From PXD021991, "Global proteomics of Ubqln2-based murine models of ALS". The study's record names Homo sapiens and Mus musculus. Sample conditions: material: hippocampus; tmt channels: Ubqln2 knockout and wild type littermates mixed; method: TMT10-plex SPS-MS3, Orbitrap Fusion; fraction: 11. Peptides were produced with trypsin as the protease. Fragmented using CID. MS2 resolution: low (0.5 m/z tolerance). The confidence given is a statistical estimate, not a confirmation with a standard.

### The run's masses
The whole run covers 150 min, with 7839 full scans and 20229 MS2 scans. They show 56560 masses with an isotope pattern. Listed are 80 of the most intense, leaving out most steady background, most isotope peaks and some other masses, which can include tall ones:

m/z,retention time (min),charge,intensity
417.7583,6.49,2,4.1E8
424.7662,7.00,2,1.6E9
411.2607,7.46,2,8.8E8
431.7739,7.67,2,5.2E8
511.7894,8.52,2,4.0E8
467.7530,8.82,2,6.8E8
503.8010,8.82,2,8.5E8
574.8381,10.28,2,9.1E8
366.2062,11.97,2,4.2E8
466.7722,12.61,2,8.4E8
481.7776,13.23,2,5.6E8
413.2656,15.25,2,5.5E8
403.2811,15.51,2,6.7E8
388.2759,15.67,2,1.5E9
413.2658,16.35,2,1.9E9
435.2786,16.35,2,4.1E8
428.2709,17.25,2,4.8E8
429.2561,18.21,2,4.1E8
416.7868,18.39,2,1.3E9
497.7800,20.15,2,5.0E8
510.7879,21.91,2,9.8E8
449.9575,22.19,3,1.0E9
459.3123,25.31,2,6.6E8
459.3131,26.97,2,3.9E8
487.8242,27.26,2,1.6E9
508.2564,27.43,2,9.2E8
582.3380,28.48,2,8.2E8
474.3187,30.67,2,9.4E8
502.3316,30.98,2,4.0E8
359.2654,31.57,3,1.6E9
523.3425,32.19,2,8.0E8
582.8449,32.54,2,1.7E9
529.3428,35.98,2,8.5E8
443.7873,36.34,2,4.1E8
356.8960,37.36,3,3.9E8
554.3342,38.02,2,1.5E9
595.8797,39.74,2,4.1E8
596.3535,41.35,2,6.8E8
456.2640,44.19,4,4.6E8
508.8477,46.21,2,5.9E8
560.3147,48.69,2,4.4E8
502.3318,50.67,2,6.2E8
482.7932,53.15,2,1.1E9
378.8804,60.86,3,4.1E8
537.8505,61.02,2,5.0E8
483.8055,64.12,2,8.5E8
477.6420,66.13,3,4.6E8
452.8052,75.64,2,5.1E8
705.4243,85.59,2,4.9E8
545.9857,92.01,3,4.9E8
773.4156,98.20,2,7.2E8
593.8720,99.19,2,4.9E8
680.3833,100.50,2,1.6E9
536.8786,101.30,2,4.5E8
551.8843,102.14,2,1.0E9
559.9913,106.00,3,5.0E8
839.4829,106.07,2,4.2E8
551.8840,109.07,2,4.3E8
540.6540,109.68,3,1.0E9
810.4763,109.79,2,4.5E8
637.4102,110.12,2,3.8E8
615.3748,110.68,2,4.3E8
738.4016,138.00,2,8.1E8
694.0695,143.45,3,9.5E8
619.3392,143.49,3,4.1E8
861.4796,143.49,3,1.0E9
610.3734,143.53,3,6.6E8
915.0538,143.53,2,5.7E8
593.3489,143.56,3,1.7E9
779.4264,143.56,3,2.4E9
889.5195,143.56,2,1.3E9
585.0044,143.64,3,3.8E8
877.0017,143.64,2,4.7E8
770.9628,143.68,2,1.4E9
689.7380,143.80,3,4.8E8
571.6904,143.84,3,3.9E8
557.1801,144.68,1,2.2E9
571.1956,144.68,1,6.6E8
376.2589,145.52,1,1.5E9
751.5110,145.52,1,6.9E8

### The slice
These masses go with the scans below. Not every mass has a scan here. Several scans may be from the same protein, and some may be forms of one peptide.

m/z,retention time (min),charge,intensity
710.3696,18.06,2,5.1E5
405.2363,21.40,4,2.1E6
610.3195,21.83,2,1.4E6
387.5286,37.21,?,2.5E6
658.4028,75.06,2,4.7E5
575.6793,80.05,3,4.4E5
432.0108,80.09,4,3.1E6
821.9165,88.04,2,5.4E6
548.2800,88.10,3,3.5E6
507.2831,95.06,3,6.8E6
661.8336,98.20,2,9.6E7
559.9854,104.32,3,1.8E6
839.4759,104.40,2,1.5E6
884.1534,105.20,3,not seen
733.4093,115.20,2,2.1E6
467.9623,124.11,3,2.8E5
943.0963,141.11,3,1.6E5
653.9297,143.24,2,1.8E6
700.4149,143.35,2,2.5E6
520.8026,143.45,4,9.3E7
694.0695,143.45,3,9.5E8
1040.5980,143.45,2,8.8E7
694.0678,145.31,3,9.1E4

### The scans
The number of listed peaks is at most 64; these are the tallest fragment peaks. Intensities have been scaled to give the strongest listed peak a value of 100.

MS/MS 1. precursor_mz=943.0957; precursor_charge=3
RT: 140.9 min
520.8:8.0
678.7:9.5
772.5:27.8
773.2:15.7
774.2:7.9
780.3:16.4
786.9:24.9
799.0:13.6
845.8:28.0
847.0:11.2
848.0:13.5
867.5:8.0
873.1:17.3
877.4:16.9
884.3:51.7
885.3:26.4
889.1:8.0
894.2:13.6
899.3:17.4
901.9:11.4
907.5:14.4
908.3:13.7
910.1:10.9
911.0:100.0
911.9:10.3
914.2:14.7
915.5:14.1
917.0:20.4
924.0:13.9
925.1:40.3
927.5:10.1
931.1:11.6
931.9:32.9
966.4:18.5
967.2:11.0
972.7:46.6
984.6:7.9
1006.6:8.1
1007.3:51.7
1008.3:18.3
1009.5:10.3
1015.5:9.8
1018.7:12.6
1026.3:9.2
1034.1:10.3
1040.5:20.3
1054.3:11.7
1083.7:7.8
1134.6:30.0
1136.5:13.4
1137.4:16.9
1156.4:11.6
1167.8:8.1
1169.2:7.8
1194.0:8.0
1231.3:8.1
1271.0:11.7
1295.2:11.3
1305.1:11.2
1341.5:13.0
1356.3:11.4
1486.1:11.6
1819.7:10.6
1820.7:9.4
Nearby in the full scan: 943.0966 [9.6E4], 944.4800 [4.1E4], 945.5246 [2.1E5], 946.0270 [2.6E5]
Assignments: 520.8: b7++ | 772.5: b12++ | 780.3: b5-H2O+ | 845.8: b13++ | 894.2: y15++ | 1007.3: y8+ | 1008.3: y8+ isotope | 1040.5: b7+ | 1136.5: y9+ | 1156.4: b18++ | 1819.7: b14+ | 1820.7: b14+ isotope
Putative peptide: [TMT6plex]-YQYGGNQEGEMGFEPC[Carbamidomethyl]YAEVLR as its M+1 isotope (prob. 70%); else something unlisted (prob. 30%)
Source protein: Ectonucleoside triphosphate diphosphohydrolase 5 (Entpd5, Q9WUZ9), if the peptide is right

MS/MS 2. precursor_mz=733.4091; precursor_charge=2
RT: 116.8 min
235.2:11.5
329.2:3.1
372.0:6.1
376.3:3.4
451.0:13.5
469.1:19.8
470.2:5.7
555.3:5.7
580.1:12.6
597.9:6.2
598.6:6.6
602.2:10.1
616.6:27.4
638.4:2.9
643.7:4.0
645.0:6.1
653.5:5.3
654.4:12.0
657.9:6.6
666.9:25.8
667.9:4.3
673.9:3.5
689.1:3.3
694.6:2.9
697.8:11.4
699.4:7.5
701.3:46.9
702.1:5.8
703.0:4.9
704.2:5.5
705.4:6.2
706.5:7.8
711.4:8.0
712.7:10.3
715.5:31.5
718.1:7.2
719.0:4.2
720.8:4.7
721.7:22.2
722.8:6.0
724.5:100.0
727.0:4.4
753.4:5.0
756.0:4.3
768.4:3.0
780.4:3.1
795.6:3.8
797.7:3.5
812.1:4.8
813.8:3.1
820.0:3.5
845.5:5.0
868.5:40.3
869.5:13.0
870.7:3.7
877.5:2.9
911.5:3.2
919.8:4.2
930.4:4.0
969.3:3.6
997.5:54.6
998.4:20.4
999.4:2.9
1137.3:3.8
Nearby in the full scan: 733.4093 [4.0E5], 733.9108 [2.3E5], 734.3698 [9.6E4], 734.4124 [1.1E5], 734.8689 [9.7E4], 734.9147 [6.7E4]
Assignments: 235.2: y2+ | 329.2: b1+ | 372.0: y3+ | 451.0: y4-H2O+ | 469.1: y4+ | 470.2: y4+ isotope | 555.3: b3+ | 580.1: y5-H2O+ | 616.6: b9++ | 654.4: b4+ | 666.9: b10++ | 724.5: p-H2O++ | 753.4: b5+ | 868.5: b6+ | 869.5: b6+ isotope | 911.5: y8+ | 997.5: b7+ | 998.4: b7+ isotope
Putative peptide: [TMT6plex]-VLLVVDEPHTD (prob. 99%)
Source protein: Synapsin-2 (Syn2, Q64332)

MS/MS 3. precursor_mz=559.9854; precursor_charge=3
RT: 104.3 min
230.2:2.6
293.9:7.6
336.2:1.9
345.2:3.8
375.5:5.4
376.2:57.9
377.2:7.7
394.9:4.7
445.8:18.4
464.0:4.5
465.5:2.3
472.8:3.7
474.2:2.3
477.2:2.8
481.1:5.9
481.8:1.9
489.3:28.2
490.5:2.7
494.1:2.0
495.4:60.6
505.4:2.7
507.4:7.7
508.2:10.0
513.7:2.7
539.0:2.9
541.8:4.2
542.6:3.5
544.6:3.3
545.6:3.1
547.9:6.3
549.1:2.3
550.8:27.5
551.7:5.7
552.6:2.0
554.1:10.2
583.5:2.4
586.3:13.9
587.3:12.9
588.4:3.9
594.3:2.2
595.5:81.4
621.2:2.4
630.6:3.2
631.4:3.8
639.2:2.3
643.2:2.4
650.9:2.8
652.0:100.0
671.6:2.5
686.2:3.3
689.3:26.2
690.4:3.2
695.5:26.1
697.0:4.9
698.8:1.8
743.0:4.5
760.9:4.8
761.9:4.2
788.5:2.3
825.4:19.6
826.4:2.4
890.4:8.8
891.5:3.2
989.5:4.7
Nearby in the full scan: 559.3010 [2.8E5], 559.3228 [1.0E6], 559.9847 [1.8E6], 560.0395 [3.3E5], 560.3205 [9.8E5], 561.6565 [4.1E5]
Assignments: 376.2: y1+ | 377.2: y1+ isotope | 445.8: b5++ | 474.2: b2+ | 489.3: y2+ | 490.5: y2+ isotope | 495.4: b6++ | 550.8: b7-H2O++ | 554.1: p-H2O+++ | 586.3: b8-H2O++ | 595.5: b8++ | 652.0: b9++ | 689.3: y4+ | 690.4: y4+ isotope | 788.5: y5+ | 890.4: b5+ | 891.5: b5+ isotope | 989.5: b6+
Putative peptide: [TMT6plex]-MIC[Carbamidomethyl]QQVEAIK[TMT6plex] (prob. 98%)
Source protein: E3 SUMO-protein ligase RanBP2 (Ranbp2, Q9ERU9) (or a close relative)

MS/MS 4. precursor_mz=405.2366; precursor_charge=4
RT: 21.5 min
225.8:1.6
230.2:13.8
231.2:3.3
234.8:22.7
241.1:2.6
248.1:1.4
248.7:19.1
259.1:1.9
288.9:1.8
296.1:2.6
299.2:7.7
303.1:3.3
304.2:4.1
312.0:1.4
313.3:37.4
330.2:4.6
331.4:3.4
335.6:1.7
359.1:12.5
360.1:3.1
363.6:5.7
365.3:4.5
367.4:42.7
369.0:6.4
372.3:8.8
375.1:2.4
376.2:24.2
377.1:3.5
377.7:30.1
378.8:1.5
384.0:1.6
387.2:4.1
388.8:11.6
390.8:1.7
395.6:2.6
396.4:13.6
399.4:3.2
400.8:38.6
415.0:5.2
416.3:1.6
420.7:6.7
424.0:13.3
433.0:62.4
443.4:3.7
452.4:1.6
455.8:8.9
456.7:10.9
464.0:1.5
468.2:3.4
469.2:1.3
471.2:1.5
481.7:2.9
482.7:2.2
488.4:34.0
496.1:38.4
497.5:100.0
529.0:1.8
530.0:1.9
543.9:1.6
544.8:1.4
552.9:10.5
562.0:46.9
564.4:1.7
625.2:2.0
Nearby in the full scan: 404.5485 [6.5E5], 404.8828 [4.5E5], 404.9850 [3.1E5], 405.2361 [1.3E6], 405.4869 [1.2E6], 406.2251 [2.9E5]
Assignments: 248.7: b2++ | 313.3: b3++ | 359.1: b1+ | 360.1: b1+ isotope | 367.4: y2++ | 376.2: y1+ | 377.1: y1+ isotope | 377.7: b4++ | 400.8: p-H2O++++ | 433.0: y3++ | 468.2: a2+ | 496.1: b2+ | 497.5: y4++ | 552.9: y5-H2O++ | 562.0: y5++
Putative peptide: [TMT6plex]-EHEEMK[TMT6plex]K[TMT6plex] (prob. 98%)
Source protein: a variant or close relative of Palmdelphin (Palmd, Q9JHU2)

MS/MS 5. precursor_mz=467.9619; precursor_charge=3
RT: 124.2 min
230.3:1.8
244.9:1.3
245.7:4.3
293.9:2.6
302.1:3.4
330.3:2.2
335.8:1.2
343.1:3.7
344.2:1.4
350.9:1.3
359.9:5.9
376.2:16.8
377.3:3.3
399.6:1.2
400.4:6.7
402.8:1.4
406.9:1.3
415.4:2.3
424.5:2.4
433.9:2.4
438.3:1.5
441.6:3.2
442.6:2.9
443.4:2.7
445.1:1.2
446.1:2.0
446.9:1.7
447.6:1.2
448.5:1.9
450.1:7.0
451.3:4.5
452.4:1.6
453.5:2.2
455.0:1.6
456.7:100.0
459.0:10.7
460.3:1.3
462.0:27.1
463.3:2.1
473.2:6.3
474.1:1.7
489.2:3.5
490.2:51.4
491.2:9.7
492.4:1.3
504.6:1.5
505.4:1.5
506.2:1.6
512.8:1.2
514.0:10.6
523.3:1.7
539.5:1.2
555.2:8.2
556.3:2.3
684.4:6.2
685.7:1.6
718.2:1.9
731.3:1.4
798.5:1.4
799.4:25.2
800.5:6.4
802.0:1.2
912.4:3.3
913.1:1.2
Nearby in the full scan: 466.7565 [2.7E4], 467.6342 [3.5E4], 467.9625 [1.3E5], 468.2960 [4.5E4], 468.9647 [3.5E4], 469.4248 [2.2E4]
Assignments: 245.7: y2++ | 302.1: y3++ | 343.1: b1+ | 359.9: y4++ | 376.2: y1+ | 377.3: y1+ isotope | 400.4: b5++ | 456.7: b6++ | 462.0: p-H2O+++ | 473.2: y2-NH3+ | 474.1: y2-NH3+ isotope | 490.2: y2+ | 491.2: y2+ isotope | 514.0: b7++ | 555.2: b3+ | 556.3: b3+ isotope | 684.4: b4+ | 799.4: b5+ | 800.5: b5+ isotope | 912.4: b6+
Putative peptide: [TMT6plex]-LLVEDINK[TMT6plex] (prob. 50%); else [TMT6plex]-LLVEDLNK[TMT6plex] (prob. 50%)
These differ only by I and L, which have the same mass.
Source protein: Zinc transporter ZIP10 (Slc39a10, Q6P5F6)

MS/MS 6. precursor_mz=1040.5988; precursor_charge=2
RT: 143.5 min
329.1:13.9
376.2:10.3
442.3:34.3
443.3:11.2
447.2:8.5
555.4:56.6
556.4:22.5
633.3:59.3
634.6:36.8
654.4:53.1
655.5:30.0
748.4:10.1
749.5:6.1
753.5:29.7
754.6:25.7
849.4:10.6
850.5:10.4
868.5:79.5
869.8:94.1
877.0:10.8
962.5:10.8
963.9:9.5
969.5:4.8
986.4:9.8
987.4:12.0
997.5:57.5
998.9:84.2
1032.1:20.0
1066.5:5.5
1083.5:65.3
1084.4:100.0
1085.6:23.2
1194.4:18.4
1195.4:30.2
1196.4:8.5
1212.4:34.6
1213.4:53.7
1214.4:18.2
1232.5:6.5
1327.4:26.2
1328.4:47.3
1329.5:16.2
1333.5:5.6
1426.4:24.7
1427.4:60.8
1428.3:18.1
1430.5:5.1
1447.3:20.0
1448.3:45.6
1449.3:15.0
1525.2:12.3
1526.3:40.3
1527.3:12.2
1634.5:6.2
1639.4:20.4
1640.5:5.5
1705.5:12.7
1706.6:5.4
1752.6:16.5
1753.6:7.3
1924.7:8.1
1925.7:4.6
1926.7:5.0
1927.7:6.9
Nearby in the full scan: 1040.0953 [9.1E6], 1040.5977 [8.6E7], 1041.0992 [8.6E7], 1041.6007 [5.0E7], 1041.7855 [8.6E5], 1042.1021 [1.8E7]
Against scan 2, the neutral mass is about 614.38 Da heavier. The peaks in common include scan 2's b1+, b3+, b4+, b5+, b6+ and b7+. Moved by the same mass: scan 2's y2+ to 849.4 (y5+ here), y3+ to 986.4 (y6+ here), y4+ to 1083.5 (y7+ here).
Assignments: 329.1: b1+ | 376.2: y1+ | 442.3: b2+ | 443.3: b2+ isotope | 447.2: y2+ | 555.4: b3+ | 556.4: b3+ isotope | 633.3: y3+ | 654.4: b4+ | 655.5: b4+ isotope | 748.4: y4+ | 749.5: y4+ isotope | 753.5: b5+ | 849.4: y5+ | 868.5: b6+ | 969.5: y6-NH3+ | 986.4: y6+ | 997.5: b7+ | 1066.5: y7-NH3+ | 1083.5: y7+ | 1212.4: y8+
Putative peptide: [TMT6plex]-VLLVVDEPHTDWAK[TMT6plex] (prob. 99%)
Source protein: Synapsin-2 (Syn2, Q64332)

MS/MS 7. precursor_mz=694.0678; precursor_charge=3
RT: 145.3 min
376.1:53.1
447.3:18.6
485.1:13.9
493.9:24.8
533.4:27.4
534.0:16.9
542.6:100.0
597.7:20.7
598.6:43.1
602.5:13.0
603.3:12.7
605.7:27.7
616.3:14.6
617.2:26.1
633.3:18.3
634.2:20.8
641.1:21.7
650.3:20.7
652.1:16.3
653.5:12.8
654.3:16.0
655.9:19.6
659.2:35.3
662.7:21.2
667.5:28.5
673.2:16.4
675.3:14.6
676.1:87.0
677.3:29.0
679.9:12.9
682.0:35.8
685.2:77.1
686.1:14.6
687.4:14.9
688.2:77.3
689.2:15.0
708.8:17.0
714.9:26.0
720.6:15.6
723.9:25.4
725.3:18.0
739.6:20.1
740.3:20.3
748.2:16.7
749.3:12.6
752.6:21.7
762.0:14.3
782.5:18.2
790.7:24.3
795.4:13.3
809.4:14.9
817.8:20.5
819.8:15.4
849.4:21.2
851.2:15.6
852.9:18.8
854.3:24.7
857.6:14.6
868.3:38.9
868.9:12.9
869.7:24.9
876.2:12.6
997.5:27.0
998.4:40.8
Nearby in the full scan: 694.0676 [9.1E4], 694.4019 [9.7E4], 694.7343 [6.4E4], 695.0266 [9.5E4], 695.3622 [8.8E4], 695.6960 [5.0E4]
The same neutral mass as scan 6, at another charge, but 2 min later. Recurring here: that scan's b4+, b6+, b7+, y1+, y2+, y3+, y4+ and y5+.
Assignments: 376.1: y1+ | 447.3: y2+ | 542.6: y7++ | 616.3: b9++ or y3-NH3+ | 633.3: y3+ | 654.3: b4+ | 688.2: p-H2O+++ | 748.2: y4+ | 819.8: y12++ | 849.4: y5+ | 852.9: b13++ | 868.3: b6+ | 997.5: b7+
Putative peptide: [TMT6plex]-VLLVVDEPHTDWAK[TMT6plex] (prob. 99%)
Source protein: Synapsin-2 (Syn2, Q64332)

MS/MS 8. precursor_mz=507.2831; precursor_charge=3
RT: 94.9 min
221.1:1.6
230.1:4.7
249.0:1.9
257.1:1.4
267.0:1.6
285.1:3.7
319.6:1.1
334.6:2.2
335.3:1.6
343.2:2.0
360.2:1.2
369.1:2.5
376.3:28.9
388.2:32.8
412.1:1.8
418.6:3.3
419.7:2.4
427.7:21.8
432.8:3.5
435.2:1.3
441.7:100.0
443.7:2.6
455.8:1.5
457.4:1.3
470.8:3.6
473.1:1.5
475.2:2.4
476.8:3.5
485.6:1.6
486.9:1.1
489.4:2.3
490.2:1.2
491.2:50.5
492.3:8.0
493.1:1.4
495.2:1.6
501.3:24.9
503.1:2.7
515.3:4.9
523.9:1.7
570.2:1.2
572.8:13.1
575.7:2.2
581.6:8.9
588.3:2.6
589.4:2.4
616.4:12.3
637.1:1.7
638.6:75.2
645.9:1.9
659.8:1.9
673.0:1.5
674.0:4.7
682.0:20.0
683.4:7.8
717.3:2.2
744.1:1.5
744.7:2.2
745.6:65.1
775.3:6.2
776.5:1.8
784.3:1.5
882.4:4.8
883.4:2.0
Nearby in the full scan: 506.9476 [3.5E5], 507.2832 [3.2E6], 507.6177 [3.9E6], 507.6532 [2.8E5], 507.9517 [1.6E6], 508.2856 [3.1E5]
Assignments: 343.2: b1+ | 376.3: y1+ | 388.2: y4++ | 441.7: b5++ | 475.2: a2+ | 491.2: y2+ | 492.3: y2+ isotope | 501.3: p-H2O+++ | 503.1: b2+ | 515.3: b6++ | 572.8: b7++ | 588.3: a3+ | 616.4: b3+ | 638.6: y3+ | 745.6: b4+ | 775.3: y4+ | 882.4: b5+ | 883.4: b5+ isotope
Putative peptide: [TMT6plex]-LC[Carbamidomethyl]IEHFDK[TMT6plex] (prob. 99%)
Source protein: Zinc transporter ZIP10 (Slc39a10, Q6P5F6)

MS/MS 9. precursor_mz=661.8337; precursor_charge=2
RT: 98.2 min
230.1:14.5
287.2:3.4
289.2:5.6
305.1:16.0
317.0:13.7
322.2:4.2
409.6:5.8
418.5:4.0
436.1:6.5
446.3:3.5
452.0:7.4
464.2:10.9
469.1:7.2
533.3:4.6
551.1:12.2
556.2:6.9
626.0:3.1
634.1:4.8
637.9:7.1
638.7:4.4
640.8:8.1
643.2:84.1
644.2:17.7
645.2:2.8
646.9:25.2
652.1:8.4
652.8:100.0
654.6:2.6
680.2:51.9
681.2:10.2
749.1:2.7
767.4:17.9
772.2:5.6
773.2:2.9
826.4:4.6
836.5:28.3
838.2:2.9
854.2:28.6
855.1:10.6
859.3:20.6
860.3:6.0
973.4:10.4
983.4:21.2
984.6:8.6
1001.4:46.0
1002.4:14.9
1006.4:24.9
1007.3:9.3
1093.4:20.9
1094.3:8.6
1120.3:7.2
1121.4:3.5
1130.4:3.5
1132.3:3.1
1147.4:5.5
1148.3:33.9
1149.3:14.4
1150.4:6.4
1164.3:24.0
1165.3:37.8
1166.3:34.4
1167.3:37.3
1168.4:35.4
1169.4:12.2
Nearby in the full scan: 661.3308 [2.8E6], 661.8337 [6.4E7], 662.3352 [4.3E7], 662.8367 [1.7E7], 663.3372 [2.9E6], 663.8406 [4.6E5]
Assignments: 289.2: a1+ | 305.1: y2-NH3+ | 317.0: b1+ | 436.1: a2+ | 464.2: b2+ | 469.1: y3+ | 533.3: b3-H2O+ | 551.1: b3+ | 556.2: y4+ | 643.2: y5+ | 644.2: y5+ isotope | 652.8: p-H2O++ | 680.2: b4+ | 681.2: b4+ isotope | 772.2: y6+ | 773.2: y6+ isotope | 826.4: a6+ | 854.2: b6+ | 855.1: b6+ isotope | 859.3: y7+ | 860.3: y7+ isotope | 973.4: a7+ | 983.4: b7-H2O+ | 984.6: b7-H2O+ isotope | 1001.4: b7+ | 1002.4: b7+ isotope | 1006.4: y8+ | 1007.3: y8+ isotope | 1130.4: b8-H2O+ | 1148.3: b8+ | 1149.3: b8+ isotope
Putative peptide: [TMT6plex]-SFSESSFFR (prob. 99%)
Source protein: Synapsin-2 (Syn2, Q64332)

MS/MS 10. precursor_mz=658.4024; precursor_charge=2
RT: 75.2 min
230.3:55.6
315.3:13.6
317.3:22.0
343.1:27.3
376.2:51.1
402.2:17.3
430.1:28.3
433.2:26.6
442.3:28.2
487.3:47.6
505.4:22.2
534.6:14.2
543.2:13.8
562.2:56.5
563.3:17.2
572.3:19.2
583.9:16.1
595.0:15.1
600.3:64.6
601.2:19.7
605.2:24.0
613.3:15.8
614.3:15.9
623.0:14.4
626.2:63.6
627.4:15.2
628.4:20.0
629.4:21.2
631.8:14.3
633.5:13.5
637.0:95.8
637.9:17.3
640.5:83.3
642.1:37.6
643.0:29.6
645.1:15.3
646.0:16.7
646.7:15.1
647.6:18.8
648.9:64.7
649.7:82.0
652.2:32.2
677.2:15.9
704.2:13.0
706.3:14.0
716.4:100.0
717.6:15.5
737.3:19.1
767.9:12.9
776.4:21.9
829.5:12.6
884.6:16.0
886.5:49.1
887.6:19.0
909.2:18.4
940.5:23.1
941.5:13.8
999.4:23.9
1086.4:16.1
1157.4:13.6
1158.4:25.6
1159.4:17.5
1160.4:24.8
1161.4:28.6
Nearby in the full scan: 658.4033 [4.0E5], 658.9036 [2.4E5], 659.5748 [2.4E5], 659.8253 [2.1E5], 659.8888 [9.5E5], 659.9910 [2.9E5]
Assignments: 317.3: b1+ | 376.2: y1+ | 402.2: a2+ | 430.1: b2+ | 487.3: b3+ | 505.4: y2+ | 562.2: y3+ | 563.3: y3+ isotope | 572.3: a4+ | 600.3: b4+ | 601.2: b4+ isotope | 649.7: p-H2O++ | 716.4: y5+ | 829.5: y6+ | 886.5: y7+ | 887.6: y7+ isotope | 940.5: b8+ | 941.5: b8+ isotope | 999.4: y8+
Putative peptide: [TMT6plex]-SLGLGPGEK[TMT6plex] (prob. 95%)
Source protein: S1 RNA-binding domain-containing protein 1 (Srbd1, Q497V5)

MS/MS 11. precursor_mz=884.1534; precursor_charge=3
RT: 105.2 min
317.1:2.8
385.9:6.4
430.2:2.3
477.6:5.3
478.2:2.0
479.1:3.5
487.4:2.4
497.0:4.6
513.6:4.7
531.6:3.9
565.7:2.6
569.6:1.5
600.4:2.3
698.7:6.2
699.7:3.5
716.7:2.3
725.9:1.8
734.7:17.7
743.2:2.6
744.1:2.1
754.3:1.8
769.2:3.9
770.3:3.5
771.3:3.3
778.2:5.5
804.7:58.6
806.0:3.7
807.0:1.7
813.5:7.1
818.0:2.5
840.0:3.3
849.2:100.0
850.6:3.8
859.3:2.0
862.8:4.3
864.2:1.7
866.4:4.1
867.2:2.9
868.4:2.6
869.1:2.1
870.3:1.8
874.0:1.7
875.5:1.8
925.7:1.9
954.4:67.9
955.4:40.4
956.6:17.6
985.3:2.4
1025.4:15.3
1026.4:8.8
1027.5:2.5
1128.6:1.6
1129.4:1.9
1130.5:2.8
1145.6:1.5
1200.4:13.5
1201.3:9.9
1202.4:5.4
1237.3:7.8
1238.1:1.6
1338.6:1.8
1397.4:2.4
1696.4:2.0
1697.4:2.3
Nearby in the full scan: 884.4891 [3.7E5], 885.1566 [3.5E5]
Assignments: 317.1: a1+ | 385.9: y5++ | 698.7: b13++ | 734.7: b14++ | 804.7: b16-H2O++ | 813.5: b16++ | 840.0: b17-H2O++ | 849.2: b17++ | 954.4: y7+ | 955.4: y7+ isotope | 1025.4: y8+ | 1026.4: y8+ isotope | 1129.4: b10+ | 1200.4: b11+ | 1201.3: b11+ isotope
Putative peptide: [TMT6plex]-DAAGTAQVDAAPVASAAPSPPVTK[TMT6plex] (prob. 90%)
Source protein: Tubulin-specific chaperone C (Tbcc, A0A0R4J0M1)

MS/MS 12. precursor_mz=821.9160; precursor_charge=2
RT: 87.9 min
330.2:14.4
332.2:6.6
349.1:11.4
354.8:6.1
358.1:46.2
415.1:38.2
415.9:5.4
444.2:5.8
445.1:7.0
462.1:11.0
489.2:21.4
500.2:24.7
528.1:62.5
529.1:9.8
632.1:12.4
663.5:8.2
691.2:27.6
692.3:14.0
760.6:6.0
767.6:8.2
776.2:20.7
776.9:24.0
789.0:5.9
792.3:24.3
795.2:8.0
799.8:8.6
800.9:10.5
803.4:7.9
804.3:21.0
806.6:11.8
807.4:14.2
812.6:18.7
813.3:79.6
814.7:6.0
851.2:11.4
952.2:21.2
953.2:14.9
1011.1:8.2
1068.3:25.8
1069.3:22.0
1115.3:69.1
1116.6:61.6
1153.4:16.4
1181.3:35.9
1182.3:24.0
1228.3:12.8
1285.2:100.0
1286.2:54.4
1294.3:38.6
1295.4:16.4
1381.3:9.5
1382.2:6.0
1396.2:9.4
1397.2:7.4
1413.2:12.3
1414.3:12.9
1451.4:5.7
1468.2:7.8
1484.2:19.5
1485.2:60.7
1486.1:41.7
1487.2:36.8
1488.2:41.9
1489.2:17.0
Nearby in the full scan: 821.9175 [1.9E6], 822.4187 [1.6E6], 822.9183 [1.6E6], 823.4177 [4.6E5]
Assignments: 349.1: y3+ | 358.1: b1+ | 415.1: b2+ | 415.9: b2+ isotope | 444.2: y4-H2O+ | 445.1: y4-NH3+ | 462.1: y4+ | 500.2: a3+ | 528.1: b3+ | 529.1: b3+ isotope | 632.1: y6+ | 691.2: b4+ | 692.3: b4+ isotope | 792.3: y7+ | 812.6: p-H2O++ | 851.2: b5+ | 952.2: y8+ | 953.2: y8+ isotope | 1068.3: b7+ | 1069.3: b7+ isotope | 1115.3: y9+ | 1153.4: a8+ | 1181.3: b8+ | 1182.3: b8+ isotope | 1228.3: y10+ | 1451.4: b11-NH3+
Putative peptide: [TMT6plex]-QGIYC[Carbamidomethyl]C[Carbamidomethyl]GLLSSR (prob. 99%)
Source protein: PiggyBac transposable element-derived protein 5 (Pgbd5, D3YZI9)

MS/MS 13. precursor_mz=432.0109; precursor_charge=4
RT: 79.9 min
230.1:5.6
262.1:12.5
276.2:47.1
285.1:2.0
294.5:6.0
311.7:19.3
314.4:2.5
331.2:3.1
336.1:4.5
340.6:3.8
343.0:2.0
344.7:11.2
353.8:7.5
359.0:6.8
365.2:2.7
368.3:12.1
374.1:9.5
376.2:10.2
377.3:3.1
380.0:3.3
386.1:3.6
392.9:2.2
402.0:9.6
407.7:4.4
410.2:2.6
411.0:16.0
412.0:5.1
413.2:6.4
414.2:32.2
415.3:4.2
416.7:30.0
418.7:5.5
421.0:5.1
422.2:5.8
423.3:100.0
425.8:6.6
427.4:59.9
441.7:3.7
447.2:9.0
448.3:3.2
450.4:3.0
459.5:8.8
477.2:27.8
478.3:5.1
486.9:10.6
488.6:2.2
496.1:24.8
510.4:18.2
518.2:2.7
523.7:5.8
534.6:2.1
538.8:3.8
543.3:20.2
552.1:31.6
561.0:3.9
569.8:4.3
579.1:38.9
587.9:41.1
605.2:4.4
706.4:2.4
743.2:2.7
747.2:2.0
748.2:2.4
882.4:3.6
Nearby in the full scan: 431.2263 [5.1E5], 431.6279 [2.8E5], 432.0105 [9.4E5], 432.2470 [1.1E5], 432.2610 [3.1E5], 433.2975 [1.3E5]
Assignments: 276.2: b3++ | 311.7: b4++ | 368.3: b5++ | 376.2: y1+ | 377.3: y1+ isotope | 414.2: b2+ | 415.3: b2+ isotope | 422.2: y5++ | 427.4: p-H2O++++ | 441.7: b6++ | 477.2: y2+ | 478.3: y2+ isotope | 486.9: y6-H2O++ | 496.1: y6++ | 510.4: b7++ | 543.3: y7-H2O++ | 552.1: y7++ or b8-H2O++ | 587.9: y8++ | 706.4: y4+ | 882.4: b6+
Putative peptide: [TMT6plex]-LAHALFHTQTK[TMT6plex] (prob. 99%)
Source protein: Rab3 GTPase-activating protein non-catalytic subunit (Rab3gap2, Q8BMG7)

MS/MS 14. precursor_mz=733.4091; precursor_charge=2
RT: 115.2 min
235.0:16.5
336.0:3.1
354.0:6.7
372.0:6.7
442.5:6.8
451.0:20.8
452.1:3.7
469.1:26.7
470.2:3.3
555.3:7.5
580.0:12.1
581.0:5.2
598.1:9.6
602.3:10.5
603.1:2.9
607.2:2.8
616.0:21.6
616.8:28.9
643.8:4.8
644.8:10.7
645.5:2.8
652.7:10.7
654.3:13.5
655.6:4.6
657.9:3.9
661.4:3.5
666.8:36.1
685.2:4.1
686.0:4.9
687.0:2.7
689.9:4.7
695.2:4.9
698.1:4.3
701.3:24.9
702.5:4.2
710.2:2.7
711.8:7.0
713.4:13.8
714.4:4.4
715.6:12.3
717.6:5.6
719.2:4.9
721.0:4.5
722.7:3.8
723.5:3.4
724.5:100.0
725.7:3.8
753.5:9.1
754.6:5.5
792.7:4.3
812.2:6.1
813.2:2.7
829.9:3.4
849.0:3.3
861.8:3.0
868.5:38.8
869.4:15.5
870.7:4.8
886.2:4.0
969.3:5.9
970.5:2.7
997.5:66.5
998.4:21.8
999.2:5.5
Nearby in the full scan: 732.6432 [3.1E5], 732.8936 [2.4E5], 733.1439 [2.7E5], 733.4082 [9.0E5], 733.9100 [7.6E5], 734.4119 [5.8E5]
Same precursor as scan 2, but 2 min earlier. Shared peaks include that scan's b4+, b5+, b6+, b7+, b10++, y2+, y3+ and y4+.
Assignments: 235.0: y2+ | 354.0: y3-H2O+ | 372.0: y3+ | 451.0: y4-H2O+ | 452.1: y4-H2O+ isotope | 469.1: y4+ | 470.2: y4+ isotope | 555.3: b3+ | 580.0: y5-H2O+ | 581.0: y5-H2O+ isotope | 598.1: y5+ | 654.3: b4+ | 666.8: b10++ | 695.2: y6-H2O+ | 713.4: y6+ | 714.4: y6+ isotope | 724.5: p-H2O++ | 753.5: b5+ | 754.6: b5+ isotope | 812.2: y7+ | 813.2: y7+ isotope | 868.5: b6+ | 869.4: b6+ isotope | 997.5: b7+ | 998.4: b7+ isotope
Putative peptide: [TMT6plex]-VLLVVDEPHTD (prob. 99%)
Source protein: Synapsin-2 (Syn2, Q64332)

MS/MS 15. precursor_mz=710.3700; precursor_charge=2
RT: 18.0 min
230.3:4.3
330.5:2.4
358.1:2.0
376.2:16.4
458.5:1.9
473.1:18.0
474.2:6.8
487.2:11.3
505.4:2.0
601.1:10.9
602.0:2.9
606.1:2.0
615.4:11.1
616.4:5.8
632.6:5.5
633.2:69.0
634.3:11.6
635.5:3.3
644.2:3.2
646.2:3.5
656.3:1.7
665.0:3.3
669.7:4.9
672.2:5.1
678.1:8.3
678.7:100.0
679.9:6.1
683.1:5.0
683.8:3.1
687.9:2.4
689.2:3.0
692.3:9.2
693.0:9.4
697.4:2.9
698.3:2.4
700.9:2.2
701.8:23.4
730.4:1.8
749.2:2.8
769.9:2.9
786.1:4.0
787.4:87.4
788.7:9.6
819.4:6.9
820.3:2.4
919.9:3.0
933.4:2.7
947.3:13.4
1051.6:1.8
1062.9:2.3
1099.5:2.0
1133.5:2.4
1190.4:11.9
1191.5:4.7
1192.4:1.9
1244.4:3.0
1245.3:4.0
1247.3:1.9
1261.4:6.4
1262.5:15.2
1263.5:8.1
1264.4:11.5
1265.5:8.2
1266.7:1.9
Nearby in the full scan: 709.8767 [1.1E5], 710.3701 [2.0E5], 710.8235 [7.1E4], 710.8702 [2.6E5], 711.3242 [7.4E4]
Assignments: 376.2: y1+ | 473.1: y2+ | 474.2: y2+ isotope | 487.2: b3+ | 601.1: b4+ | 602.0: b4+ isotope | 615.4: y3-H2O+ | 633.2: y3+ | 634.3: y3+ isotope | 644.2: a5+ | 672.2: b5+ | 787.4: b6+ | 819.4: y5+ | 820.3: y5+ isotope | 933.4: y6+ | 947.3: b7+ | 1133.5: y8+
Putative peptide: [TMT6plex]-GAQ[Deamidated]NADC[Carbamidomethyl]PK[TMT6plex] (prob. 98%)
Source protein: Isoaspartyl peptidase/L-asparaginase (Asrgl1, Q8C0M9)

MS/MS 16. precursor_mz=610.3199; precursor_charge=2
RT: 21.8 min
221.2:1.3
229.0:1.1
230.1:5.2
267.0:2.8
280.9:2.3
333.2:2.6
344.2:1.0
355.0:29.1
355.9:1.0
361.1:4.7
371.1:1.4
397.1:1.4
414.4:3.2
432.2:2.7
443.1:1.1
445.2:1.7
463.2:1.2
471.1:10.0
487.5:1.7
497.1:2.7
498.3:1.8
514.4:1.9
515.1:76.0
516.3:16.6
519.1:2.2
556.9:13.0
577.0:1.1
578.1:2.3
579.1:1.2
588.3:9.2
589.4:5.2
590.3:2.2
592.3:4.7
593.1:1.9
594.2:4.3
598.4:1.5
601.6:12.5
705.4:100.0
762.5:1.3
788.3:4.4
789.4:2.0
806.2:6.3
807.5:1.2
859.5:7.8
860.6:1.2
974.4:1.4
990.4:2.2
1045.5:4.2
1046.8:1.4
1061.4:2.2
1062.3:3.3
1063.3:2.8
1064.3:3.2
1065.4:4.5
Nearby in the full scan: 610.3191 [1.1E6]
Assignments: 333.2: a1+ | 361.1: b1+ | 432.2: b2+ | 497.1: y5-H2O+ | 515.1: y5+ | 519.1: b3+ | 601.6: p-H2O++ | 705.4: b5+ | 806.2: b6+ | 859.5: y9+ | 860.6: y9+ isotope | 1045.5: b9+
Putative peptide: [TMT6plex]-MASADTPAAR (prob. 99%)
Source protein: Tumor necrosis factor alpha-induced protein 3 (Tnfaip3, Q60769)

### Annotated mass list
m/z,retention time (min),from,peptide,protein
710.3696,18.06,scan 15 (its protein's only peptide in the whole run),[TMT6plex]-GAQ[Deamidated]NADC[Carbamidomethyl]PK[TMT6plex],Asrgl1 (rests on one peptide)
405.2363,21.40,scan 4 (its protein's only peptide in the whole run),[TMT6plex]-EHEEMK[TMT6plex]K[TMT6plex],a variant or close relative of Palmd (rests on one peptide)
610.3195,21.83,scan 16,[TMT6plex]-MASADTPAAR,Tnfaip3
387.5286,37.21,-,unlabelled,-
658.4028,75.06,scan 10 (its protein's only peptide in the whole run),[TMT6plex]-SLGLGPGEK[TMT6plex],Srbd1 (rests on one peptide)
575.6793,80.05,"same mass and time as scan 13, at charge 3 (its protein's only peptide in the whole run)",[TMT6plex]-LAHALFHTQTK[TMT6plex],Rab3gap2 (rests on one peptide)
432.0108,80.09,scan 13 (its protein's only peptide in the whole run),[TMT6plex]-LAHALFHTQTK[TMT6plex],Rab3gap2 (rests on one peptide)
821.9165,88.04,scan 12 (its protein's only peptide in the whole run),[TMT6plex]-QGIYC[Carbamidomethyl]C[Carbamidomethyl]GLLSSR,Pgbd5 (rests on one peptide)
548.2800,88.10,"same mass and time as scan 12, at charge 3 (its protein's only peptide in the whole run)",[TMT6plex]-QGIYC[Carbamidomethyl]C[Carbamidomethyl]GLLSSR,Pgbd5 (rests on one peptide)
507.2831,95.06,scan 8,[TMT6plex]-LC[Carbamidomethyl]IEHFDK[TMT6plex],Slc39a10
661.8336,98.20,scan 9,[TMT6plex]-SFSESSFFR,Syn2
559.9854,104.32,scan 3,[TMT6plex]-MIC[Carbamidomethyl]QQVEAIK[TMT6plex],Ranbp2 (or a close relative)
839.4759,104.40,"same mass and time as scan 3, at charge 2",[TMT6plex]-MIC[Carbamidomethyl]QQVEAIK[TMT6plex],Ranbp2 (or a close relative)
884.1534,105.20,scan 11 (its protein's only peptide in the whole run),[TMT6plex]-DAAGTAQVDAAPVASAAPSPPVTK[TMT6plex],Tbcc (rests on one peptide)
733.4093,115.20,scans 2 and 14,[TMT6plex]-VLLVVDEPHTD,Syn2
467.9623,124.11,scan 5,[TMT6plex]-LLVEDINK[TMT6plex] (I or L uncertain),Slc39a10
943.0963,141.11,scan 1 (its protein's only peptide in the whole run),[TMT6plex]-YQYGGNQEGEMGFEPC[Carbamidomethyl]YAEVLR as its M+1 isotope (uncertain),"Entpd5, if the peptide is right (rests on one peptide)"
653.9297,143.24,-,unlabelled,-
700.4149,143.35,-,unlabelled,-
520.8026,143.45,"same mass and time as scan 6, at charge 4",[TMT6plex]-VLLVVDEPHTDWAK[TMT6plex],Syn2
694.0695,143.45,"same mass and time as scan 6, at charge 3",[TMT6plex]-VLLVVDEPHTDWAK[TMT6plex],Syn2
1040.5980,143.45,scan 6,[TMT6plex]-VLLVVDEPHTDWAK[TMT6plex],Syn2
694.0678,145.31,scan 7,[TMT6plex]-VLLVVDEPHTDWAK[TMT6plex],Syn2

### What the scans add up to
- Scans 2, 6, 7, 9 and 14: 3 peptides of Synapsin-2 (Syn2, Q64332). These scans cover residues 116-129 and 552-560 of its 586 residues.
- Scans 5 and 8: 2 peptides of Zinc transporter ZIP10 (Slc39a10, Q6P5F6). These scans cover residues 377-392 of its 833 residues.